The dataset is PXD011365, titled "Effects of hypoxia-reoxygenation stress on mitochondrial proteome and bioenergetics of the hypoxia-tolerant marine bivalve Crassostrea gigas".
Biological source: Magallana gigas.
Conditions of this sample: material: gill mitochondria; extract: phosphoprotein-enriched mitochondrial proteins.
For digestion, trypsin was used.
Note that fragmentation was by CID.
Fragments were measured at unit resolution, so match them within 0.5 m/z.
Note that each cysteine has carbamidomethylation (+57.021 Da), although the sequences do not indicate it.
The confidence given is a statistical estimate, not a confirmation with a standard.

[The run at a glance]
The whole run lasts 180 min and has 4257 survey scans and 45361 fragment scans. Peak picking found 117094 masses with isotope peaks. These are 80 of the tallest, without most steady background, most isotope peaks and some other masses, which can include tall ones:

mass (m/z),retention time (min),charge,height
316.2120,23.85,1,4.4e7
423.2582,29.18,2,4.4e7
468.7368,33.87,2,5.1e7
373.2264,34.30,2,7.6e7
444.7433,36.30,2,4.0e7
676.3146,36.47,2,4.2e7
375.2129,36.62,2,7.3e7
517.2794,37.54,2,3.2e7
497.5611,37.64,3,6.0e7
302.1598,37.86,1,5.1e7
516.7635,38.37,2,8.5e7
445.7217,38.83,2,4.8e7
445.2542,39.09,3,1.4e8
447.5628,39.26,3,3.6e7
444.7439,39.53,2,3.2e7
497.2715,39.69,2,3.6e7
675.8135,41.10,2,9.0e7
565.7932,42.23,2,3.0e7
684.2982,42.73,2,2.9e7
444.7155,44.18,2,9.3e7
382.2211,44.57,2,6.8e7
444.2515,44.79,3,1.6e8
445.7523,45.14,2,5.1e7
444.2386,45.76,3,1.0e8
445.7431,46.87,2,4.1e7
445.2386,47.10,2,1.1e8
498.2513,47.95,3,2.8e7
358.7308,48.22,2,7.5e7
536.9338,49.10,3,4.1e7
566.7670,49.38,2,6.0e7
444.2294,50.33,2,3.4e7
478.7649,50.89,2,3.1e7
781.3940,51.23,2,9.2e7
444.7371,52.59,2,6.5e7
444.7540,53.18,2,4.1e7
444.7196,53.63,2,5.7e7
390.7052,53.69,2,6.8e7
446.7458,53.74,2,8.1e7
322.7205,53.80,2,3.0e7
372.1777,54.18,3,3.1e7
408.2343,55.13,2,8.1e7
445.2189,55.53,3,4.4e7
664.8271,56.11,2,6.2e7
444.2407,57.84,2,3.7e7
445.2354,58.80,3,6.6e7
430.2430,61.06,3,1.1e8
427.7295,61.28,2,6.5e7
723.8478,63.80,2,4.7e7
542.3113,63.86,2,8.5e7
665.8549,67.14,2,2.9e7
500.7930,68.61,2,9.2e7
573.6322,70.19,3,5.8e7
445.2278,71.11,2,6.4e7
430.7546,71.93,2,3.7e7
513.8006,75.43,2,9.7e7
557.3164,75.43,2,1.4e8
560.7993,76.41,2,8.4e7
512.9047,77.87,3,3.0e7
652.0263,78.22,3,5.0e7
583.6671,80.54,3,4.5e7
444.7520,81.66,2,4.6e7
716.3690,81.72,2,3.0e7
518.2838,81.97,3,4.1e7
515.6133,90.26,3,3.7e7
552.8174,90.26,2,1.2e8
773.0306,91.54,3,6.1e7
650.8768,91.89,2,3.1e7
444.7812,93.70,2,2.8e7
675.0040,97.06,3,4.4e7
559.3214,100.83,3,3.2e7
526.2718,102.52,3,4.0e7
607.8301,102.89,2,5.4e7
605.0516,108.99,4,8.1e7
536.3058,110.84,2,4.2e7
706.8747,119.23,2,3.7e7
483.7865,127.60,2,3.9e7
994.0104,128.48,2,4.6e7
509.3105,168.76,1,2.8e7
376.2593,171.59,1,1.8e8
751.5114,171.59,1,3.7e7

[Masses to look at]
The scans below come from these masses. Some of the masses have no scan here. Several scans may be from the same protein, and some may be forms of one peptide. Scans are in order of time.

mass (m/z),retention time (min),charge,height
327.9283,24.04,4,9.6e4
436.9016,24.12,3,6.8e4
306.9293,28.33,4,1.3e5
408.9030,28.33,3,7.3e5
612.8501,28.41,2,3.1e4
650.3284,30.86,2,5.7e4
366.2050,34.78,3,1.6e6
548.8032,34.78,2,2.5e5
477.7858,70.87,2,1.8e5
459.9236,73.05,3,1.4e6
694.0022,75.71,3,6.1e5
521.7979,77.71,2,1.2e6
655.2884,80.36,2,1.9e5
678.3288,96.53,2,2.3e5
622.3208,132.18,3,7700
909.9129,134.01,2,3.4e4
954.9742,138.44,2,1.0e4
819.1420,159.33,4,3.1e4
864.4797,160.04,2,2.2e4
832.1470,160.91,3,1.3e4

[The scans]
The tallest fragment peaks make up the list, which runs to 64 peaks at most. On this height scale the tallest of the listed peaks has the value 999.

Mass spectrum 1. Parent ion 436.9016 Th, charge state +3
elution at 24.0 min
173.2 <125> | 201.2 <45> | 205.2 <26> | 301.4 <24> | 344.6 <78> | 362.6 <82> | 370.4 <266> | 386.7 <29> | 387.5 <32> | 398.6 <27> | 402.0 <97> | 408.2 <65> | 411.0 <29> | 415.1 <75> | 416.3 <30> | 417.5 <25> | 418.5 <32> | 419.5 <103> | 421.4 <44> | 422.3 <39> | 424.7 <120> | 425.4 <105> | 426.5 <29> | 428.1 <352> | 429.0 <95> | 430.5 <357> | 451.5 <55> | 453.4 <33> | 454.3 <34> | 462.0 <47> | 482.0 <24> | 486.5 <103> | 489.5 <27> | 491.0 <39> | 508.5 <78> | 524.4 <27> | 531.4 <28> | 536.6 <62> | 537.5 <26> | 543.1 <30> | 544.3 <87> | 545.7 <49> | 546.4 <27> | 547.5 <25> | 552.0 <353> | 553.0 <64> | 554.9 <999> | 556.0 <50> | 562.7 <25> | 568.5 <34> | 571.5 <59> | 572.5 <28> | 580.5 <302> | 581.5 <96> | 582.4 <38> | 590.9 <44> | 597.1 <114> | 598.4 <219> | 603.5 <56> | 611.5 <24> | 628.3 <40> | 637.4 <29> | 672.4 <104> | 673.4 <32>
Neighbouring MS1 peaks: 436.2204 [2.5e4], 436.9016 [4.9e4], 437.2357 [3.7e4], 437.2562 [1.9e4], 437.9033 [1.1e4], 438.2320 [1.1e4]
Labelled peaks: 544.3 is y5; 672.4 is y6; 486.5 is y9++; 554.9 is y10++; 370.4 is y10+++; 201.2 is b2; 453.4 is b4; 524.4 is b5; 637.4 is b6; 173.2 is a2; 673.4 is y6 iso1
Call: SLHDALKENPGK (confident)
Protein: Uncharacterized protein (CGI_10004634, K1QL84, Magallana gigas)

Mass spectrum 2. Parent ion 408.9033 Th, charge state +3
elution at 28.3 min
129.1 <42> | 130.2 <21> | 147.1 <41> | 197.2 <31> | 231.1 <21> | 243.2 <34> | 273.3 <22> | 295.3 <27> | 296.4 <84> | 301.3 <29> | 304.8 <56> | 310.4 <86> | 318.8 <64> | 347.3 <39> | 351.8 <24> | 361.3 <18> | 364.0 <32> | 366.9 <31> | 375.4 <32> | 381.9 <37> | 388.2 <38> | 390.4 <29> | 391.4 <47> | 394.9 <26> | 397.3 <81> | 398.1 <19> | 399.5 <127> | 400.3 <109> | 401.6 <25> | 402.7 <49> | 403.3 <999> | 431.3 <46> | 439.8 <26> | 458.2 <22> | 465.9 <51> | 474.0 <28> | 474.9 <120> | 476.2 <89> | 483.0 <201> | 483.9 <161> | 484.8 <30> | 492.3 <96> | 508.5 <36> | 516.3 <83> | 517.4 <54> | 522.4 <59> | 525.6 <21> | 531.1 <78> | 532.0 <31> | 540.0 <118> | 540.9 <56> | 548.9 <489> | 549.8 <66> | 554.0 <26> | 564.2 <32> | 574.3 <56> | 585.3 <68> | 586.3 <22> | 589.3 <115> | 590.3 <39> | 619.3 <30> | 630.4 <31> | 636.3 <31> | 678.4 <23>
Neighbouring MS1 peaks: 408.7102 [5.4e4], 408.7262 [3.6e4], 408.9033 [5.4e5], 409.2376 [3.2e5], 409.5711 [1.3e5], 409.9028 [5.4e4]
Labelled peaks: 147.1 is y1; 347.3 is y3; 476.2 is y4; 589.3 is y5; 492.3 is y8++; 548.9 is y9++; 636.3 is b5; 540.0 is b9++ or y9-H2O++; 403.3 is precursor-H2O+++; 590.3 is y5 iso1
Call: KIQEHLESLK (confident)
Protein: LRAT domain-containing protein (A0A8W8NW02, Magallana gigas)

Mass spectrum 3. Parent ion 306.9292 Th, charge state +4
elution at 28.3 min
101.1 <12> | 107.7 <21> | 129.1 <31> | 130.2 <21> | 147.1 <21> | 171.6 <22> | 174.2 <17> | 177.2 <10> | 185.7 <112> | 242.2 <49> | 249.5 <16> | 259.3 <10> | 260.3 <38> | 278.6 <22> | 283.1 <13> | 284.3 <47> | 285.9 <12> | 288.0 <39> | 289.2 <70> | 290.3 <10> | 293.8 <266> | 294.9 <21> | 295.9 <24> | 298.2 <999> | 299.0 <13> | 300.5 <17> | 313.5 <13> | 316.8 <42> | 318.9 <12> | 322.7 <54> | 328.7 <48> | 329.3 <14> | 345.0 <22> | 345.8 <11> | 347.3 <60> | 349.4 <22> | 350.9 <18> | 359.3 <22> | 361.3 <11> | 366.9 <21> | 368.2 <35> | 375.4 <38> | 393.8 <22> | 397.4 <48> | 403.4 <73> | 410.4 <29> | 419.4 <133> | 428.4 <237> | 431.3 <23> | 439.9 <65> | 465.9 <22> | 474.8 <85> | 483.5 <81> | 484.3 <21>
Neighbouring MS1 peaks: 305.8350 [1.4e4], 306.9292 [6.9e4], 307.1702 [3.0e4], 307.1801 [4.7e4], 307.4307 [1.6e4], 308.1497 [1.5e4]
Labelled peaks: 147.1 is y1; 260.3 is y2; 347.3 is y3; 428.4 is y7++; 185.7 is b3++; 293.8 is b7+++; 419.4 is y7-H2O++; 483.5 is b8++ or y8-H2O++
Call: KIQEHLESLK (confident)
Protein: LRAT domain-containing protein (A0A8W8NW02, Magallana gigas)

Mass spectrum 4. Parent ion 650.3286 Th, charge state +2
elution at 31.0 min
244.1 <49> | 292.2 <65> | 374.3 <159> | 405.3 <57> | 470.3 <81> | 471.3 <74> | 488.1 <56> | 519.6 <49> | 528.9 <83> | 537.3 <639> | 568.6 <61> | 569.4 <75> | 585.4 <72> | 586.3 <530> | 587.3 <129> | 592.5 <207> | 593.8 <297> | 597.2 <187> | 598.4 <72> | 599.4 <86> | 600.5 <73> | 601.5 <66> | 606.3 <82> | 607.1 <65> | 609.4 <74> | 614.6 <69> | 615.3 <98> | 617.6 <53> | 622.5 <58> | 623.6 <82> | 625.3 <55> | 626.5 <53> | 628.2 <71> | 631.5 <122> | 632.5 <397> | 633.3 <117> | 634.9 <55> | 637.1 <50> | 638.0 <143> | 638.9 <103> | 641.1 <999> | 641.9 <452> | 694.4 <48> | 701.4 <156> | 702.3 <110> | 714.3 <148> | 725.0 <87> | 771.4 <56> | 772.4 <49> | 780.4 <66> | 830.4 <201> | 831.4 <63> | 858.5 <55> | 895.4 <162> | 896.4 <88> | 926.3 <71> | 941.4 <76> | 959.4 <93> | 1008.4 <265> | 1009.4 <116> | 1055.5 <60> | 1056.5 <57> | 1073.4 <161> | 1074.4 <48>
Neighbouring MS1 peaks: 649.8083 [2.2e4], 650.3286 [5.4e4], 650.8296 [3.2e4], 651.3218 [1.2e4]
Labelled peaks: 374.3 is y3; 586.3 is y5; 701.4 is y6; 830.4 is y7; 959.4 is y8; 1073.4 is y9; 537.3 is y9++; 593.8 is y10++; 470.3 is b4; 599.4 is b5; 714.3 is b6; 926.3 is b8; 941.4 is y8-H2O; 1055.5 is y9-H2O; 641.1 is precursor-H2O++; 587.3 is y5 iso1; 831.4 is y7 iso1; 1074.4 is y9 iso1
Call: LLNEEDPDKAR (confident)
Protein: PAT complex subunit CCDC47 (A0A8W8MBA8, Magallana gigas)

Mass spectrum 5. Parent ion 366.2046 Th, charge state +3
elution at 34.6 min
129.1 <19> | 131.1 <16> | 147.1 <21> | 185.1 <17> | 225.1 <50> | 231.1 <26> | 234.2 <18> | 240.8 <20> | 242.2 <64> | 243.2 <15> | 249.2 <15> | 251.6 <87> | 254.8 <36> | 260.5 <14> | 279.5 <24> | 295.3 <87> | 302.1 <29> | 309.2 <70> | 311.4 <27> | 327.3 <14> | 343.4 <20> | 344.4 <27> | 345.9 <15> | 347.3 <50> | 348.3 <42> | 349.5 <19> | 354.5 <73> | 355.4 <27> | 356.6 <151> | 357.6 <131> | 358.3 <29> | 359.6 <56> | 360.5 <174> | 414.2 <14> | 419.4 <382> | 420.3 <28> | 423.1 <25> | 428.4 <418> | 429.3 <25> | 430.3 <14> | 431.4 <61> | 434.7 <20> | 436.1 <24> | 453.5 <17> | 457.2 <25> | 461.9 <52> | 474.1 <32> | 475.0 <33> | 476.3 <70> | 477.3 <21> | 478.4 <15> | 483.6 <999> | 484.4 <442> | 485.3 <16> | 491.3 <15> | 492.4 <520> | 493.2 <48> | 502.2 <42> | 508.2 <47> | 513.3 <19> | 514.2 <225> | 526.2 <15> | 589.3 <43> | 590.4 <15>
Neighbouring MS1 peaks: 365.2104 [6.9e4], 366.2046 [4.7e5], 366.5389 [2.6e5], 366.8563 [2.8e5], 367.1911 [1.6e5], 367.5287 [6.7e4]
Against scan 2, this peptide measures about 128.10 Da lighter. Recurring here: that scan's y1, y4, y5 and y8++. Moved by the same mass: scan 2's b5 to 508.2 (b4 here).
Labelled peaks: 147.1 is y1; 476.3 is y4; 589.3 is y5; 295.3 is y5++; 428.4 is y7++; 492.4 is y8++; 508.2 is b4; 419.4 is b7++; 225.1 is b2-NH3; 360.5 is precursor-H2O+++; 477.3 is y4 iso1; 590.4 is y5 iso1
Call: IQEHLESLK (confident)
Protein: LRAT domain-containing protein (A0A8W8NW02, Magallana gigas)

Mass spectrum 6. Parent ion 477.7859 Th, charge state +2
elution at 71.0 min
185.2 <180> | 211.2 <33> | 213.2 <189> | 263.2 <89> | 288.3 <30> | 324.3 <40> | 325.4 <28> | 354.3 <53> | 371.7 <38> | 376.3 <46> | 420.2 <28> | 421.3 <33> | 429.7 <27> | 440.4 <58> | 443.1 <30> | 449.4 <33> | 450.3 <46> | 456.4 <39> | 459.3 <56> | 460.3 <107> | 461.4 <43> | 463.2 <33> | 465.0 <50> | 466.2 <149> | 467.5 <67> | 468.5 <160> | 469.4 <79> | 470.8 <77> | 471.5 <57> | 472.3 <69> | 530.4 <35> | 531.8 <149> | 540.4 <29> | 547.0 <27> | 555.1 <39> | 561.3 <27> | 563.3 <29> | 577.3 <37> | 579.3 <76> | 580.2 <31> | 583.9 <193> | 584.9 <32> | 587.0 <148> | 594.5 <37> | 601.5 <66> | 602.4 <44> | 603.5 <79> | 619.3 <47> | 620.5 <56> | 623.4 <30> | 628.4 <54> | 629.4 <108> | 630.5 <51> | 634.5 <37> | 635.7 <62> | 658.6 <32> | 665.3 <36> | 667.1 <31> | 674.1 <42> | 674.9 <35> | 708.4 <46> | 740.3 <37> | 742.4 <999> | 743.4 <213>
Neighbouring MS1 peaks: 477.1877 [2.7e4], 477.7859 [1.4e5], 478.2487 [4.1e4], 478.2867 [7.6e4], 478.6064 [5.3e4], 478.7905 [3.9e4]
Labelled peaks: 466.2 is y4; 579.3 is y5; 742.4 is y6; 213.2 is b2; 376.3 is b3; 185.2 is a2; 580.2 is y5 iso1; 743.4 is y6 iso1
Call: LVYIGYVK (fairly confident)
Protein: ATPase subunit 6 (Q9T7K7, Magallana gigas)

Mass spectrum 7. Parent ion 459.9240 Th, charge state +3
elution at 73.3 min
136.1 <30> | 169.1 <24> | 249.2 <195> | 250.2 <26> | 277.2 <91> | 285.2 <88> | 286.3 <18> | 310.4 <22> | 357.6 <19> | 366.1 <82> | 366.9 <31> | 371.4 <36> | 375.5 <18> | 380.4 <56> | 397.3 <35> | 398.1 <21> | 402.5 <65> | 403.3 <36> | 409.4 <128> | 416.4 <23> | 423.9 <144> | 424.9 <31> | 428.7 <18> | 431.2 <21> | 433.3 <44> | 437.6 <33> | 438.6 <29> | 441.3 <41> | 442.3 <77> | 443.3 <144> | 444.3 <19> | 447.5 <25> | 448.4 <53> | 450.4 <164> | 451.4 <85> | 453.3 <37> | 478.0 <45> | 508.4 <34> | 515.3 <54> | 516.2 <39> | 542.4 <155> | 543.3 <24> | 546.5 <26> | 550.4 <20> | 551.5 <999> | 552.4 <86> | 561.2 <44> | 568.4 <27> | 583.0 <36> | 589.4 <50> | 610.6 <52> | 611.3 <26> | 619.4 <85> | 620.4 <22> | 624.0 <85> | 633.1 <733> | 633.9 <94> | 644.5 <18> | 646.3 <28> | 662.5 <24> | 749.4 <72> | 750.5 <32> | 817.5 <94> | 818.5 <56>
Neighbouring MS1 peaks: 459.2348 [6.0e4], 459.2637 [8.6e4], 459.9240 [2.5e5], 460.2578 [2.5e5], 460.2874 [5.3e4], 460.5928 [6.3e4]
Labelled peaks: 619.4 is y5; 817.5 is y7; 409.4 is y7++; 551.5 is y9++; 633.1 is y10++; 277.2 is b2; 561.2 is b4; 542.4 is y9-H2O++; 624.0 is y10-H2O++; 249.2 is a2; 136.1 is imm. Y; 620.4 is y5 iso1; 818.5 is y7 iso1
Call: IYFHPTPVLYK (confident)
Protein: ATPase subunit 6 (Q9T7K7, Magallana gigas)

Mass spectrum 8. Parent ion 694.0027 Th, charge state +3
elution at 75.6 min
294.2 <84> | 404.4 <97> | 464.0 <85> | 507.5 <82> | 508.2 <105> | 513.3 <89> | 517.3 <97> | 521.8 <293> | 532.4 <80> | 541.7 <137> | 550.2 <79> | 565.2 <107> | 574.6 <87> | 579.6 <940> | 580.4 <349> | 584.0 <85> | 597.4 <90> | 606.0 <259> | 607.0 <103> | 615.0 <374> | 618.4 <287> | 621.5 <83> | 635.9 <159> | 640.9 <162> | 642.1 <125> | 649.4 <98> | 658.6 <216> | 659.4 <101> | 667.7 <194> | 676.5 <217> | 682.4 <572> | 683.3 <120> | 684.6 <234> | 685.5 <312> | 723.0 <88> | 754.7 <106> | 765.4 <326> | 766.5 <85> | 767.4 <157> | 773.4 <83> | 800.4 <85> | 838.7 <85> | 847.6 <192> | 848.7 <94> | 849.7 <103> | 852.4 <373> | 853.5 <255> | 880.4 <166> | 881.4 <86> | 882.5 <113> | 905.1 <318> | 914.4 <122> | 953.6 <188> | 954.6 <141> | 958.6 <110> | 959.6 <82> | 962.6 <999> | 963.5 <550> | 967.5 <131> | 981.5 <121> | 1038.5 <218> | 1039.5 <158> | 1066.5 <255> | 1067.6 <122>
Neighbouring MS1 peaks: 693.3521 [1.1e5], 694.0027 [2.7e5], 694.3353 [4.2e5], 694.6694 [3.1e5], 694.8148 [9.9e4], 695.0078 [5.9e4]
Labelled peaks: 404.4 is y4; 517.3 is y5; 618.4 is y6; 765.4 is y7; 852.4 is y8; 981.5 is y9; 1038.5 is y10; 584.0 is y11++; 640.9 is y12++; 676.5 is y13++; 754.7 is y14++; 847.6 is y16++; 905.1 is y17++; 962.6 is y18++; 800.4 is b8; 914.4 is b9; 521.8 is b10++; 550.2 is b11++; 615.0 is b12++; 658.6 is b13++; 882.5 is b17++; 967.5 is b19++; 766.5 is y7 iso1; 853.5 is y8 iso1; 1039.5 is y10 iso1
Call: GVDDGERANQGESFTISGIK (confident)
Protein: LRAT domain-containing protein (A0A8W8NW02, Magallana gigas)

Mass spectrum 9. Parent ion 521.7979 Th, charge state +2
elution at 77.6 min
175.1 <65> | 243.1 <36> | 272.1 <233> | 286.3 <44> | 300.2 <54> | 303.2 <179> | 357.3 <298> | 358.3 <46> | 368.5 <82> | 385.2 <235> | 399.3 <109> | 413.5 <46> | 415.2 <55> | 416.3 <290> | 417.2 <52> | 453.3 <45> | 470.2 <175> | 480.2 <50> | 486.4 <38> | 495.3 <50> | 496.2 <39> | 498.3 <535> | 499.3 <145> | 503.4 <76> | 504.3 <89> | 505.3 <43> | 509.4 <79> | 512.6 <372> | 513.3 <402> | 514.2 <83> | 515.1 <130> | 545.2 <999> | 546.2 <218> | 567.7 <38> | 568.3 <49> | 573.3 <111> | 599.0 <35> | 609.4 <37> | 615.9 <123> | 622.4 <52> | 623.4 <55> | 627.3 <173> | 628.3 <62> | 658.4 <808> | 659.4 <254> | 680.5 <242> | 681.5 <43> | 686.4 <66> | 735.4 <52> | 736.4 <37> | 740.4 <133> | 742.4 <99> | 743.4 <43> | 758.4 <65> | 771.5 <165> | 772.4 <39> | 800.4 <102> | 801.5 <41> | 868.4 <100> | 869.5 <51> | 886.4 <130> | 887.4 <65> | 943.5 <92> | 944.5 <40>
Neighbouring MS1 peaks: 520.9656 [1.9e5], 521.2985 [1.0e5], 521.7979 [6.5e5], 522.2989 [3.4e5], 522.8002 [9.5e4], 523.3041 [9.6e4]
Labelled peaks: 175.1 is y1; 303.2 is y2; 416.3 is y3; 545.2 is y4; 658.4 is y5; 771.5 is y6; 886.4 is y7; 943.5 is y8; 272.1 is b3; 385.2 is b4; 498.3 is b5; 627.3 is b6; 740.4 is b7; 868.4 is b8; 399.3 is y3-NH3; 480.2 is b5-H2O; 609.4 is b6-H2O; 470.2 is a5; 512.6 is precursor-H2O++; 417.2 is y3 iso1; 499.3 is b5 iso1; 546.2 is y4 iso1; 628.3 is b6 iso1; 659.4 is y5 iso1; 772.4 is y6 iso1; 887.4 is y7 iso1; 944.5 is y8 iso1
Call: VGDLLEIQR (confident)
Protein: LRAT domain-containing protein (A0A8W8NW02, Magallana gigas)

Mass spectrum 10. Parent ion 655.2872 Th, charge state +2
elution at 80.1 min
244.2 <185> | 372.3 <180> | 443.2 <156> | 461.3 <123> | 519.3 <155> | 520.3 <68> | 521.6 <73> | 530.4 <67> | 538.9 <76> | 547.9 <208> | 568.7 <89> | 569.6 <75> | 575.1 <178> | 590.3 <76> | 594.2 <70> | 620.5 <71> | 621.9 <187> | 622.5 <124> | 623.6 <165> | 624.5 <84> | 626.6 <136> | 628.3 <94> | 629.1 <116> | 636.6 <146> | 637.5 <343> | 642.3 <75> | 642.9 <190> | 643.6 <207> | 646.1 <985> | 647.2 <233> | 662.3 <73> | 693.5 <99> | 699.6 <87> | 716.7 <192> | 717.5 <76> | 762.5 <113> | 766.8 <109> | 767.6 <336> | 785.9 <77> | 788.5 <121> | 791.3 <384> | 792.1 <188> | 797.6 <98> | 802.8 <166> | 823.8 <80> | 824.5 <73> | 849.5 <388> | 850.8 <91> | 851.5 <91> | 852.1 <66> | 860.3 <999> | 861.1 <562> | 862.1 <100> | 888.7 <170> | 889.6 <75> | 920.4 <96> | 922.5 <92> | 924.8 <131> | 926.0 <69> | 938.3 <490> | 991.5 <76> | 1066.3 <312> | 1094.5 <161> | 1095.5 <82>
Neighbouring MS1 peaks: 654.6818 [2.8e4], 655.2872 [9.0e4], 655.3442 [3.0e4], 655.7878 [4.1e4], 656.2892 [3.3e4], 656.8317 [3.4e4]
Labelled peaks: 244.2 is y2; 372.3 is y3; 519.3 is y4; 590.3 is y5; 762.5 is y7; 849.5 is y8; 920.4 is y9; 568.7 is y11++; 461.3 is b4; 791.3 is b8; 938.3 is b9; 1066.3 is b10; 443.2 is b4-H2O; 530.4 is b5-H2O; 646.1 is precursor-H2O++; 792.1 is b8 iso1
Call: [Acetyl]-MDTASDGAFQPK (confident)
Protein: peptidyl-tRNA hydrolase (CGI_10003857, K1QII7, Magallana gigas)

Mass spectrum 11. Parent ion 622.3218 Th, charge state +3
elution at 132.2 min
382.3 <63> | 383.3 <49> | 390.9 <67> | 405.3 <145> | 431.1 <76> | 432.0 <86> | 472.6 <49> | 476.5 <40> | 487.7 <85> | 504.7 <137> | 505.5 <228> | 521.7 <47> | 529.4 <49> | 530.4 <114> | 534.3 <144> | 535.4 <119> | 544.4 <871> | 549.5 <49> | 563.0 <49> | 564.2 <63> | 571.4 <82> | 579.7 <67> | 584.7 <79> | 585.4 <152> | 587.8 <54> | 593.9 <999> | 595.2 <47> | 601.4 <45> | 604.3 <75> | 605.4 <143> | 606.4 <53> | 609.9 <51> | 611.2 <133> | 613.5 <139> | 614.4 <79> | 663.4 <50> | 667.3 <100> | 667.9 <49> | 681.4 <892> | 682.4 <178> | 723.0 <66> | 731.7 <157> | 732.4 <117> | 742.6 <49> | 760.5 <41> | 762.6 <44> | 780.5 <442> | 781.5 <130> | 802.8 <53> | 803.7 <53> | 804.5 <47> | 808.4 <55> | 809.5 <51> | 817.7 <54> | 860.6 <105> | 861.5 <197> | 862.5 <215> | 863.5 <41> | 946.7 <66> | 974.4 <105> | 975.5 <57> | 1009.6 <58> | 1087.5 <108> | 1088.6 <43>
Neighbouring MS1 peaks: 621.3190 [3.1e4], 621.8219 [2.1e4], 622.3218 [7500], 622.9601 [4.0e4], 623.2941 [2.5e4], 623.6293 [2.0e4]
Labelled peaks: none made
Call: none found

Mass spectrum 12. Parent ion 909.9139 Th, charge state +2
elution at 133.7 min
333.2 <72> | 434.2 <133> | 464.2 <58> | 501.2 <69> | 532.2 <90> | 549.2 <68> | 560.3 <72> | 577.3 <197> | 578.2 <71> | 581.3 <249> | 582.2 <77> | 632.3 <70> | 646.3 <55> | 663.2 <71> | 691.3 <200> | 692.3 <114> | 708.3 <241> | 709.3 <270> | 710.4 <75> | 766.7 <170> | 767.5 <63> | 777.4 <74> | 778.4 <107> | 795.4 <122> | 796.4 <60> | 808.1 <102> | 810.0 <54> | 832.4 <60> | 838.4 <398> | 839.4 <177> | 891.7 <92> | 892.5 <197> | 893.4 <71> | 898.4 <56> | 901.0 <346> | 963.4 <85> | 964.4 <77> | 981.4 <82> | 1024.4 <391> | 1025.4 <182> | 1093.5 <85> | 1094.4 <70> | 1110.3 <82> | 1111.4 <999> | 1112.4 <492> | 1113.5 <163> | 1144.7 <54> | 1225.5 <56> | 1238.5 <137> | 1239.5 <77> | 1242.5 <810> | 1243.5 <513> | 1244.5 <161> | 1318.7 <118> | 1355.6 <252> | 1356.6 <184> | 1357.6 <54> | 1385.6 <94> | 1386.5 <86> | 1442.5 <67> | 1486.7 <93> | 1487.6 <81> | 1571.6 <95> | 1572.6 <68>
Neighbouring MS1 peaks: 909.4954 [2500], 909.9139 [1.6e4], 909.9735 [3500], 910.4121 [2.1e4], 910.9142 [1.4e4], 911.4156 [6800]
Labelled peaks: 434.2 is y4; 581.3 is y5; 709.3 is y6; 838.4 is y7; 1024.4 is y8; 1111.4 is y9; 1242.5 is y10; 1355.6 is y11; 1486.7 is y12; 808.1 is y13++; 333.2 is b3; 464.2 is b4; 577.3 is b5; 708.3 is b6; 795.4 is b7; 981.4 is b8; 1110.3 is b9; 1238.5 is b10; 1385.6 is b11; 1442.5 is b12; 1571.6 is b13; 1225.5 is y10-NH3; 560.3 is b5-NH3; 777.4 is b7-H2O; 778.4 is b7-NH3; 963.4 is b8-H2O; 549.2 is a5; 691.3 is y6-H2O or b6-NH3; 1093.5 is b9-NH3 or y9-H2O; 901.0 is precursor-H2O++; 578.2 is b5 iso1; 582.2 is y5 iso1; 710.4 is y6 iso1; 796.4 is b7 iso1; 839.4 is y7 iso1; 1025.4 is y8 iso1; 1112.4 is y9 iso1; 1239.5 is b10 iso1; 1243.5 is y10 iso1; 1356.6 is y11 iso1; 1386.5 is b11 iso1; 1487.6 is y12 iso1; 1572.6 is b13 iso1
Call: FGQMLMSWEQFGETK (confident)
Protein: peptidyl-tRNA hydrolase (CGI_10003857, K1QII7, Magallana gigas)

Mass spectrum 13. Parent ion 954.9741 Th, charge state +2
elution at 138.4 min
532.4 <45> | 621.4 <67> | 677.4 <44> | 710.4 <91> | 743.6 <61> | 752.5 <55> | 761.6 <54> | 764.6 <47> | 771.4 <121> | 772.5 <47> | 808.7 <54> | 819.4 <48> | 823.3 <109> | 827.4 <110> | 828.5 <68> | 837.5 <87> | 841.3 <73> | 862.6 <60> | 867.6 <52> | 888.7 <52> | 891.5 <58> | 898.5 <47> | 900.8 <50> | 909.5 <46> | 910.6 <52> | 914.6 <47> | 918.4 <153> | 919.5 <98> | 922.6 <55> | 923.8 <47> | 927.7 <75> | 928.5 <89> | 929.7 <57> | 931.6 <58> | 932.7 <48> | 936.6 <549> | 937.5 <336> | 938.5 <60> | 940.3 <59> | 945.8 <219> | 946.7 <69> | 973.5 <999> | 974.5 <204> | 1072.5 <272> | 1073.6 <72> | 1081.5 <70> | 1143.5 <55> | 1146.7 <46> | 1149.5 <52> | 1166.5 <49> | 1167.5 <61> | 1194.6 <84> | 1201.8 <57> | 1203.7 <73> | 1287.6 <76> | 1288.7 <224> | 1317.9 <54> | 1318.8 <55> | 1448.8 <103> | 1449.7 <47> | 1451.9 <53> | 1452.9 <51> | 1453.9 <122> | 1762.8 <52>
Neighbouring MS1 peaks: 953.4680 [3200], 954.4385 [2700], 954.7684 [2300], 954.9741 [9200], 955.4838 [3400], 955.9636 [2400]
Labelled peaks: 761.6 is y6; 973.5 is y8; 1072.5 is y9; 1201.8 is y10; 1288.7 is y11; 1448.8 is y12; 621.4 is b5; 837.5 is b7; 936.6 is b8; 1762.8 is b15; 743.6 is y6-H2O; 819.4 is b7-H2O; 918.4 is b8-H2O; 945.8 is precursor-H2O++; 919.5 is b8-H2O iso1; 937.5 is b8 iso1; 974.5 is y8 iso1; 1073.6 is y9 iso1; 1449.7 is y12 iso1
Call: FSLLCSEVPDCDLLLK (fairly confident)
Protein: Uncharacterized protein (A0A8W8IC04, Magallana gigas)

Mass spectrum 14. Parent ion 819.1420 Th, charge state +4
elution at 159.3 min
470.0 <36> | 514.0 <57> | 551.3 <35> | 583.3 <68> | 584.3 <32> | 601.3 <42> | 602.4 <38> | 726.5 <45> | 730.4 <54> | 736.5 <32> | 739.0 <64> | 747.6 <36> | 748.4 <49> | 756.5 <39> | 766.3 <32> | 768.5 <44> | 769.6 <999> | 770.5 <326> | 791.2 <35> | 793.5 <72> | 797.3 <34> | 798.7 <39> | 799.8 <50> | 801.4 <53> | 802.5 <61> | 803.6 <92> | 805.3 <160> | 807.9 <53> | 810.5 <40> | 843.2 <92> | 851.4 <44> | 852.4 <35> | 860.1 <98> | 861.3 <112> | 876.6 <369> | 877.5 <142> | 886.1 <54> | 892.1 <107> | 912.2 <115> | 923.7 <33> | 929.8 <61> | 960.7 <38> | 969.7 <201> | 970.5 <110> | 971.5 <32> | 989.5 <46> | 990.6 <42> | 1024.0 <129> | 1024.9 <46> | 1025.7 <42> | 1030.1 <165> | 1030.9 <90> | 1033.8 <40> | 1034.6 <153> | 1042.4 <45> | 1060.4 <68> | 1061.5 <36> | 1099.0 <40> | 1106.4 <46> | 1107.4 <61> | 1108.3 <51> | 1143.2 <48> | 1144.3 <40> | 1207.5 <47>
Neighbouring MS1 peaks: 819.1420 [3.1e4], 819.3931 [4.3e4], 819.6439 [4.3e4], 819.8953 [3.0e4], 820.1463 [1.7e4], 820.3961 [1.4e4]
Labelled peaks: 769.6 is y12++; 876.6 is y14++; 912.2 is y15++; 969.7 is y16++; 805.3 is y20+++; 892.1 is y22+++; 1030.1 is y26+++; 601.3 is b6; 748.4 is b7; 861.3 is b8; 989.5 is b9; 1060.4 is b10; 1207.5 is b11; 1024.0 is y26-H2O+++; 803.6 is b15-H2O++; 860.1 is b16-H2O++; 843.2 is y21+++ or b8-H2O; 1061.5 is b10 iso1
Call: SVGDEIFIQAFEDATLPFEDWTHEAHLR (confident)
Protein: Flavin reductase like domain-containing protein (A0A8W8IDQ2, Magallana gigas)

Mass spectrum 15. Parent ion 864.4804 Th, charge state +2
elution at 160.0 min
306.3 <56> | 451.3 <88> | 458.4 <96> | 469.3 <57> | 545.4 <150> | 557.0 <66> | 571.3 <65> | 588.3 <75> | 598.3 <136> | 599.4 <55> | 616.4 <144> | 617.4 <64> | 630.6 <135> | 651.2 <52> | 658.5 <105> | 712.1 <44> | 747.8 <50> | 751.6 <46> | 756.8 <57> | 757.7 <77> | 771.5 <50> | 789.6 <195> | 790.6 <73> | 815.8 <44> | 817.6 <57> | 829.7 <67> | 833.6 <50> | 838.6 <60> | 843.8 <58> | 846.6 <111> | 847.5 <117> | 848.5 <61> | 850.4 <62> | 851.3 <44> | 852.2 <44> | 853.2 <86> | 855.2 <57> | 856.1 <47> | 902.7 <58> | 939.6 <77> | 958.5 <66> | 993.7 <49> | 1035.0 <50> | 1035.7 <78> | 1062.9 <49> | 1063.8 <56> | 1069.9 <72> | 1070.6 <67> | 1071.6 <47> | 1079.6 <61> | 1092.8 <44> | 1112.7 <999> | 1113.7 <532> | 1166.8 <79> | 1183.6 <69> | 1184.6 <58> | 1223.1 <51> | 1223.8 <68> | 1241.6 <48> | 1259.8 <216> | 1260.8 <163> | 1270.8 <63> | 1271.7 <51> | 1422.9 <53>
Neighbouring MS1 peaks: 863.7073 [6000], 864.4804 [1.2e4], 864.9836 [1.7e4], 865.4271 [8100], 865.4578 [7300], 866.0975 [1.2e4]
Labelled peaks: 458.4 is y4; 545.4 is y5; 658.5 is y6; 789.6 is y7; 902.7 is y8; 1112.7 is y10; 557.0 is y10++; 1259.8 is y11; 630.6 is y11++; 712.1 is y12++; 306.3 is b3; 469.3 is b4; 616.4 is b5; 939.6 is b8; 1070.6 is b9; 1183.6 is b10; 1270.8 is b11; 771.5 is y7-H2O; 451.3 is b4-H2O; 598.3 is b5-H2O; 588.3 is a5; 599.4 is b5-H2O iso1; 617.4 is b5 iso1; 790.6 is y7 iso1; 1071.6 is b9 iso1; 1113.7 is y10 iso1; 1184.6 is b10 iso1; 1260.8 is y11 iso1; 1271.7 is b11 iso1
Call: SFAYFPLLMLSAVIR (confident)
Protein: ATPase subunit 6 (Q9T7K7, Magallana gigas)

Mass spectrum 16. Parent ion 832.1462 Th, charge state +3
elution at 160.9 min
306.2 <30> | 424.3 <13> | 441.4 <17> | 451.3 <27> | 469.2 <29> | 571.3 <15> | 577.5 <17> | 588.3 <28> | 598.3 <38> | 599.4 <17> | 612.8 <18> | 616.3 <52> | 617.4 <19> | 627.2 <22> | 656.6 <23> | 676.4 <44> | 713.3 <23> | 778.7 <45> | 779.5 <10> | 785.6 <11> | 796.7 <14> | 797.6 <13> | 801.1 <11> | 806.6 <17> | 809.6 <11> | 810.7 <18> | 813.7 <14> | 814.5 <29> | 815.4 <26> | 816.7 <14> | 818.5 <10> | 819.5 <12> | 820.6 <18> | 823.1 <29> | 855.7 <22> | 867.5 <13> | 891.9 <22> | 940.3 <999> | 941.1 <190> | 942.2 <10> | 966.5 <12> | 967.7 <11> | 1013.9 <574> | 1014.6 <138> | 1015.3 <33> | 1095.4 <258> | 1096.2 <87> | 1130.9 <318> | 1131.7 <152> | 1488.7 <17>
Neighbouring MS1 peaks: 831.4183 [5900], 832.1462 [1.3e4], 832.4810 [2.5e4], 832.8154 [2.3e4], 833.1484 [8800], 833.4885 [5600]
Against scan 15, this peptide measures about 766.47 Da heavier. Shared peaks include scan 15's b3, b4 and b5. Shifted by that mass, divided by the ion's charge: that scan's y10++ to 940.3 (y17++ here), y11++ to 1013.9 (y18++ here), y12++ to 1095.4 (y19++ here).
Labelled peaks: 656.6 is y12++; 778.7 is y14++; 940.3 is y17++; 1013.9 is y18++; 676.4 is y18+++; 1095.4 is y19++; 1130.9 is y20++; 306.2 is b3; 469.2 is b4; 616.3 is b5; 713.3 is b6; 855.7 is b15++; 451.3 is b4-H2O; 598.3 is b5-H2O; 588.3 is a5; 599.4 is b5-H2O iso1; 617.4 is b5 iso1
Call: SFAYFPLLMLSAVIRPVTLTVR (confident)
Protein: ATPase subunit 6 (Q9T7K7, Magallana gigas)

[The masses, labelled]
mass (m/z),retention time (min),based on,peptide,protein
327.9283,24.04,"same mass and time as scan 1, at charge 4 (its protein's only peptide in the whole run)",SLHDALKENPGK,Uncharacterized protein (K1QL84) (rests on one peptide)
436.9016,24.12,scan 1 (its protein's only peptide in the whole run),SLHDALKENPGK,Uncharacterized protein (K1QL84) (rests on one peptide)
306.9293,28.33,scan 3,KIQEHLESLK,LRAT domain-containing protein (A0A8W8NW02)
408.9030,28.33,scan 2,KIQEHLESLK,LRAT domain-containing protein (A0A8W8NW02)
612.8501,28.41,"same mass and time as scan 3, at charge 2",KIQEHLESLK,LRAT domain-containing protein (A0A8W8NW02)
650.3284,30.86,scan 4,LLNEEDPDKAR,PAT complex subunit CCDC47 (A0A8W8MBA8)
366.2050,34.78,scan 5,IQEHLESLK,LRAT domain-containing protein (A0A8W8NW02)
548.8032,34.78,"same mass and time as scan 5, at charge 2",IQEHLESLK,LRAT domain-containing protein (A0A8W8NW02)
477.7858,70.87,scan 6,LVYIGYVK,ATPase subunit 6 (Q9T7K7)
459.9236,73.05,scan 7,IYFHPTPVLYK,ATPase subunit 6 (Q9T7K7)
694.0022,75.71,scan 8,GVDDGERANQGESFTISGIK,LRAT domain-containing protein (A0A8W8NW02)
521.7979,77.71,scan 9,VGDLLEIQR,LRAT domain-containing protein (A0A8W8NW02)
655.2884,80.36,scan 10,[Acetyl]-MDTASDGAFQPK,peptidyl-tRNA hydrolase (K1QII7)
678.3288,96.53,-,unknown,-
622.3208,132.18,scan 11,unknown,-
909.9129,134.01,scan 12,FGQMLMSWEQFGETK,peptidyl-tRNA hydrolase (K1QII7)
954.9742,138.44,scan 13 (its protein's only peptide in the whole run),FSLLCSEVPDCDLLLK,Uncharacterized protein (A0A8W8IC04) (rests on one peptide)
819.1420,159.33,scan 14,SVGDEIFIQAFEDATLPFEDWTHEAHLR,Flavin reductase like domain-containing protein (A0A8W8IDQ2)
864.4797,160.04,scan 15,SFAYFPLLMLSAVIR,ATPase subunit 6 (Q9T7K7)
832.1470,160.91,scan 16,SFAYFPLLMLSAVIRPVTLTVR,ATPase subunit 6 (Q9T7K7)

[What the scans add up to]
- Scans 2, 3, 5, 8 and 9: 4 peptides of LRAT domain-containing protein (A0A8W8NW02, Magallana gigas). These scans cover residues 29-47 and 67-86 of its 117 residues.
- Scans 6, 7, 15 and 16: 4 peptides of ATPase subunit 6 (Q9T7K7, Magallana gigas). These scans cover residues 132-153, 176-183 and 214-224 of its 230 residues.
- Scans 10 and 12: 2 peptides of peptidyl-tRNA hydrolase (CGI_10003857, K1QII7, Magallana gigas). These scans cover residues 1-12 and 124-138 of its 201 residues.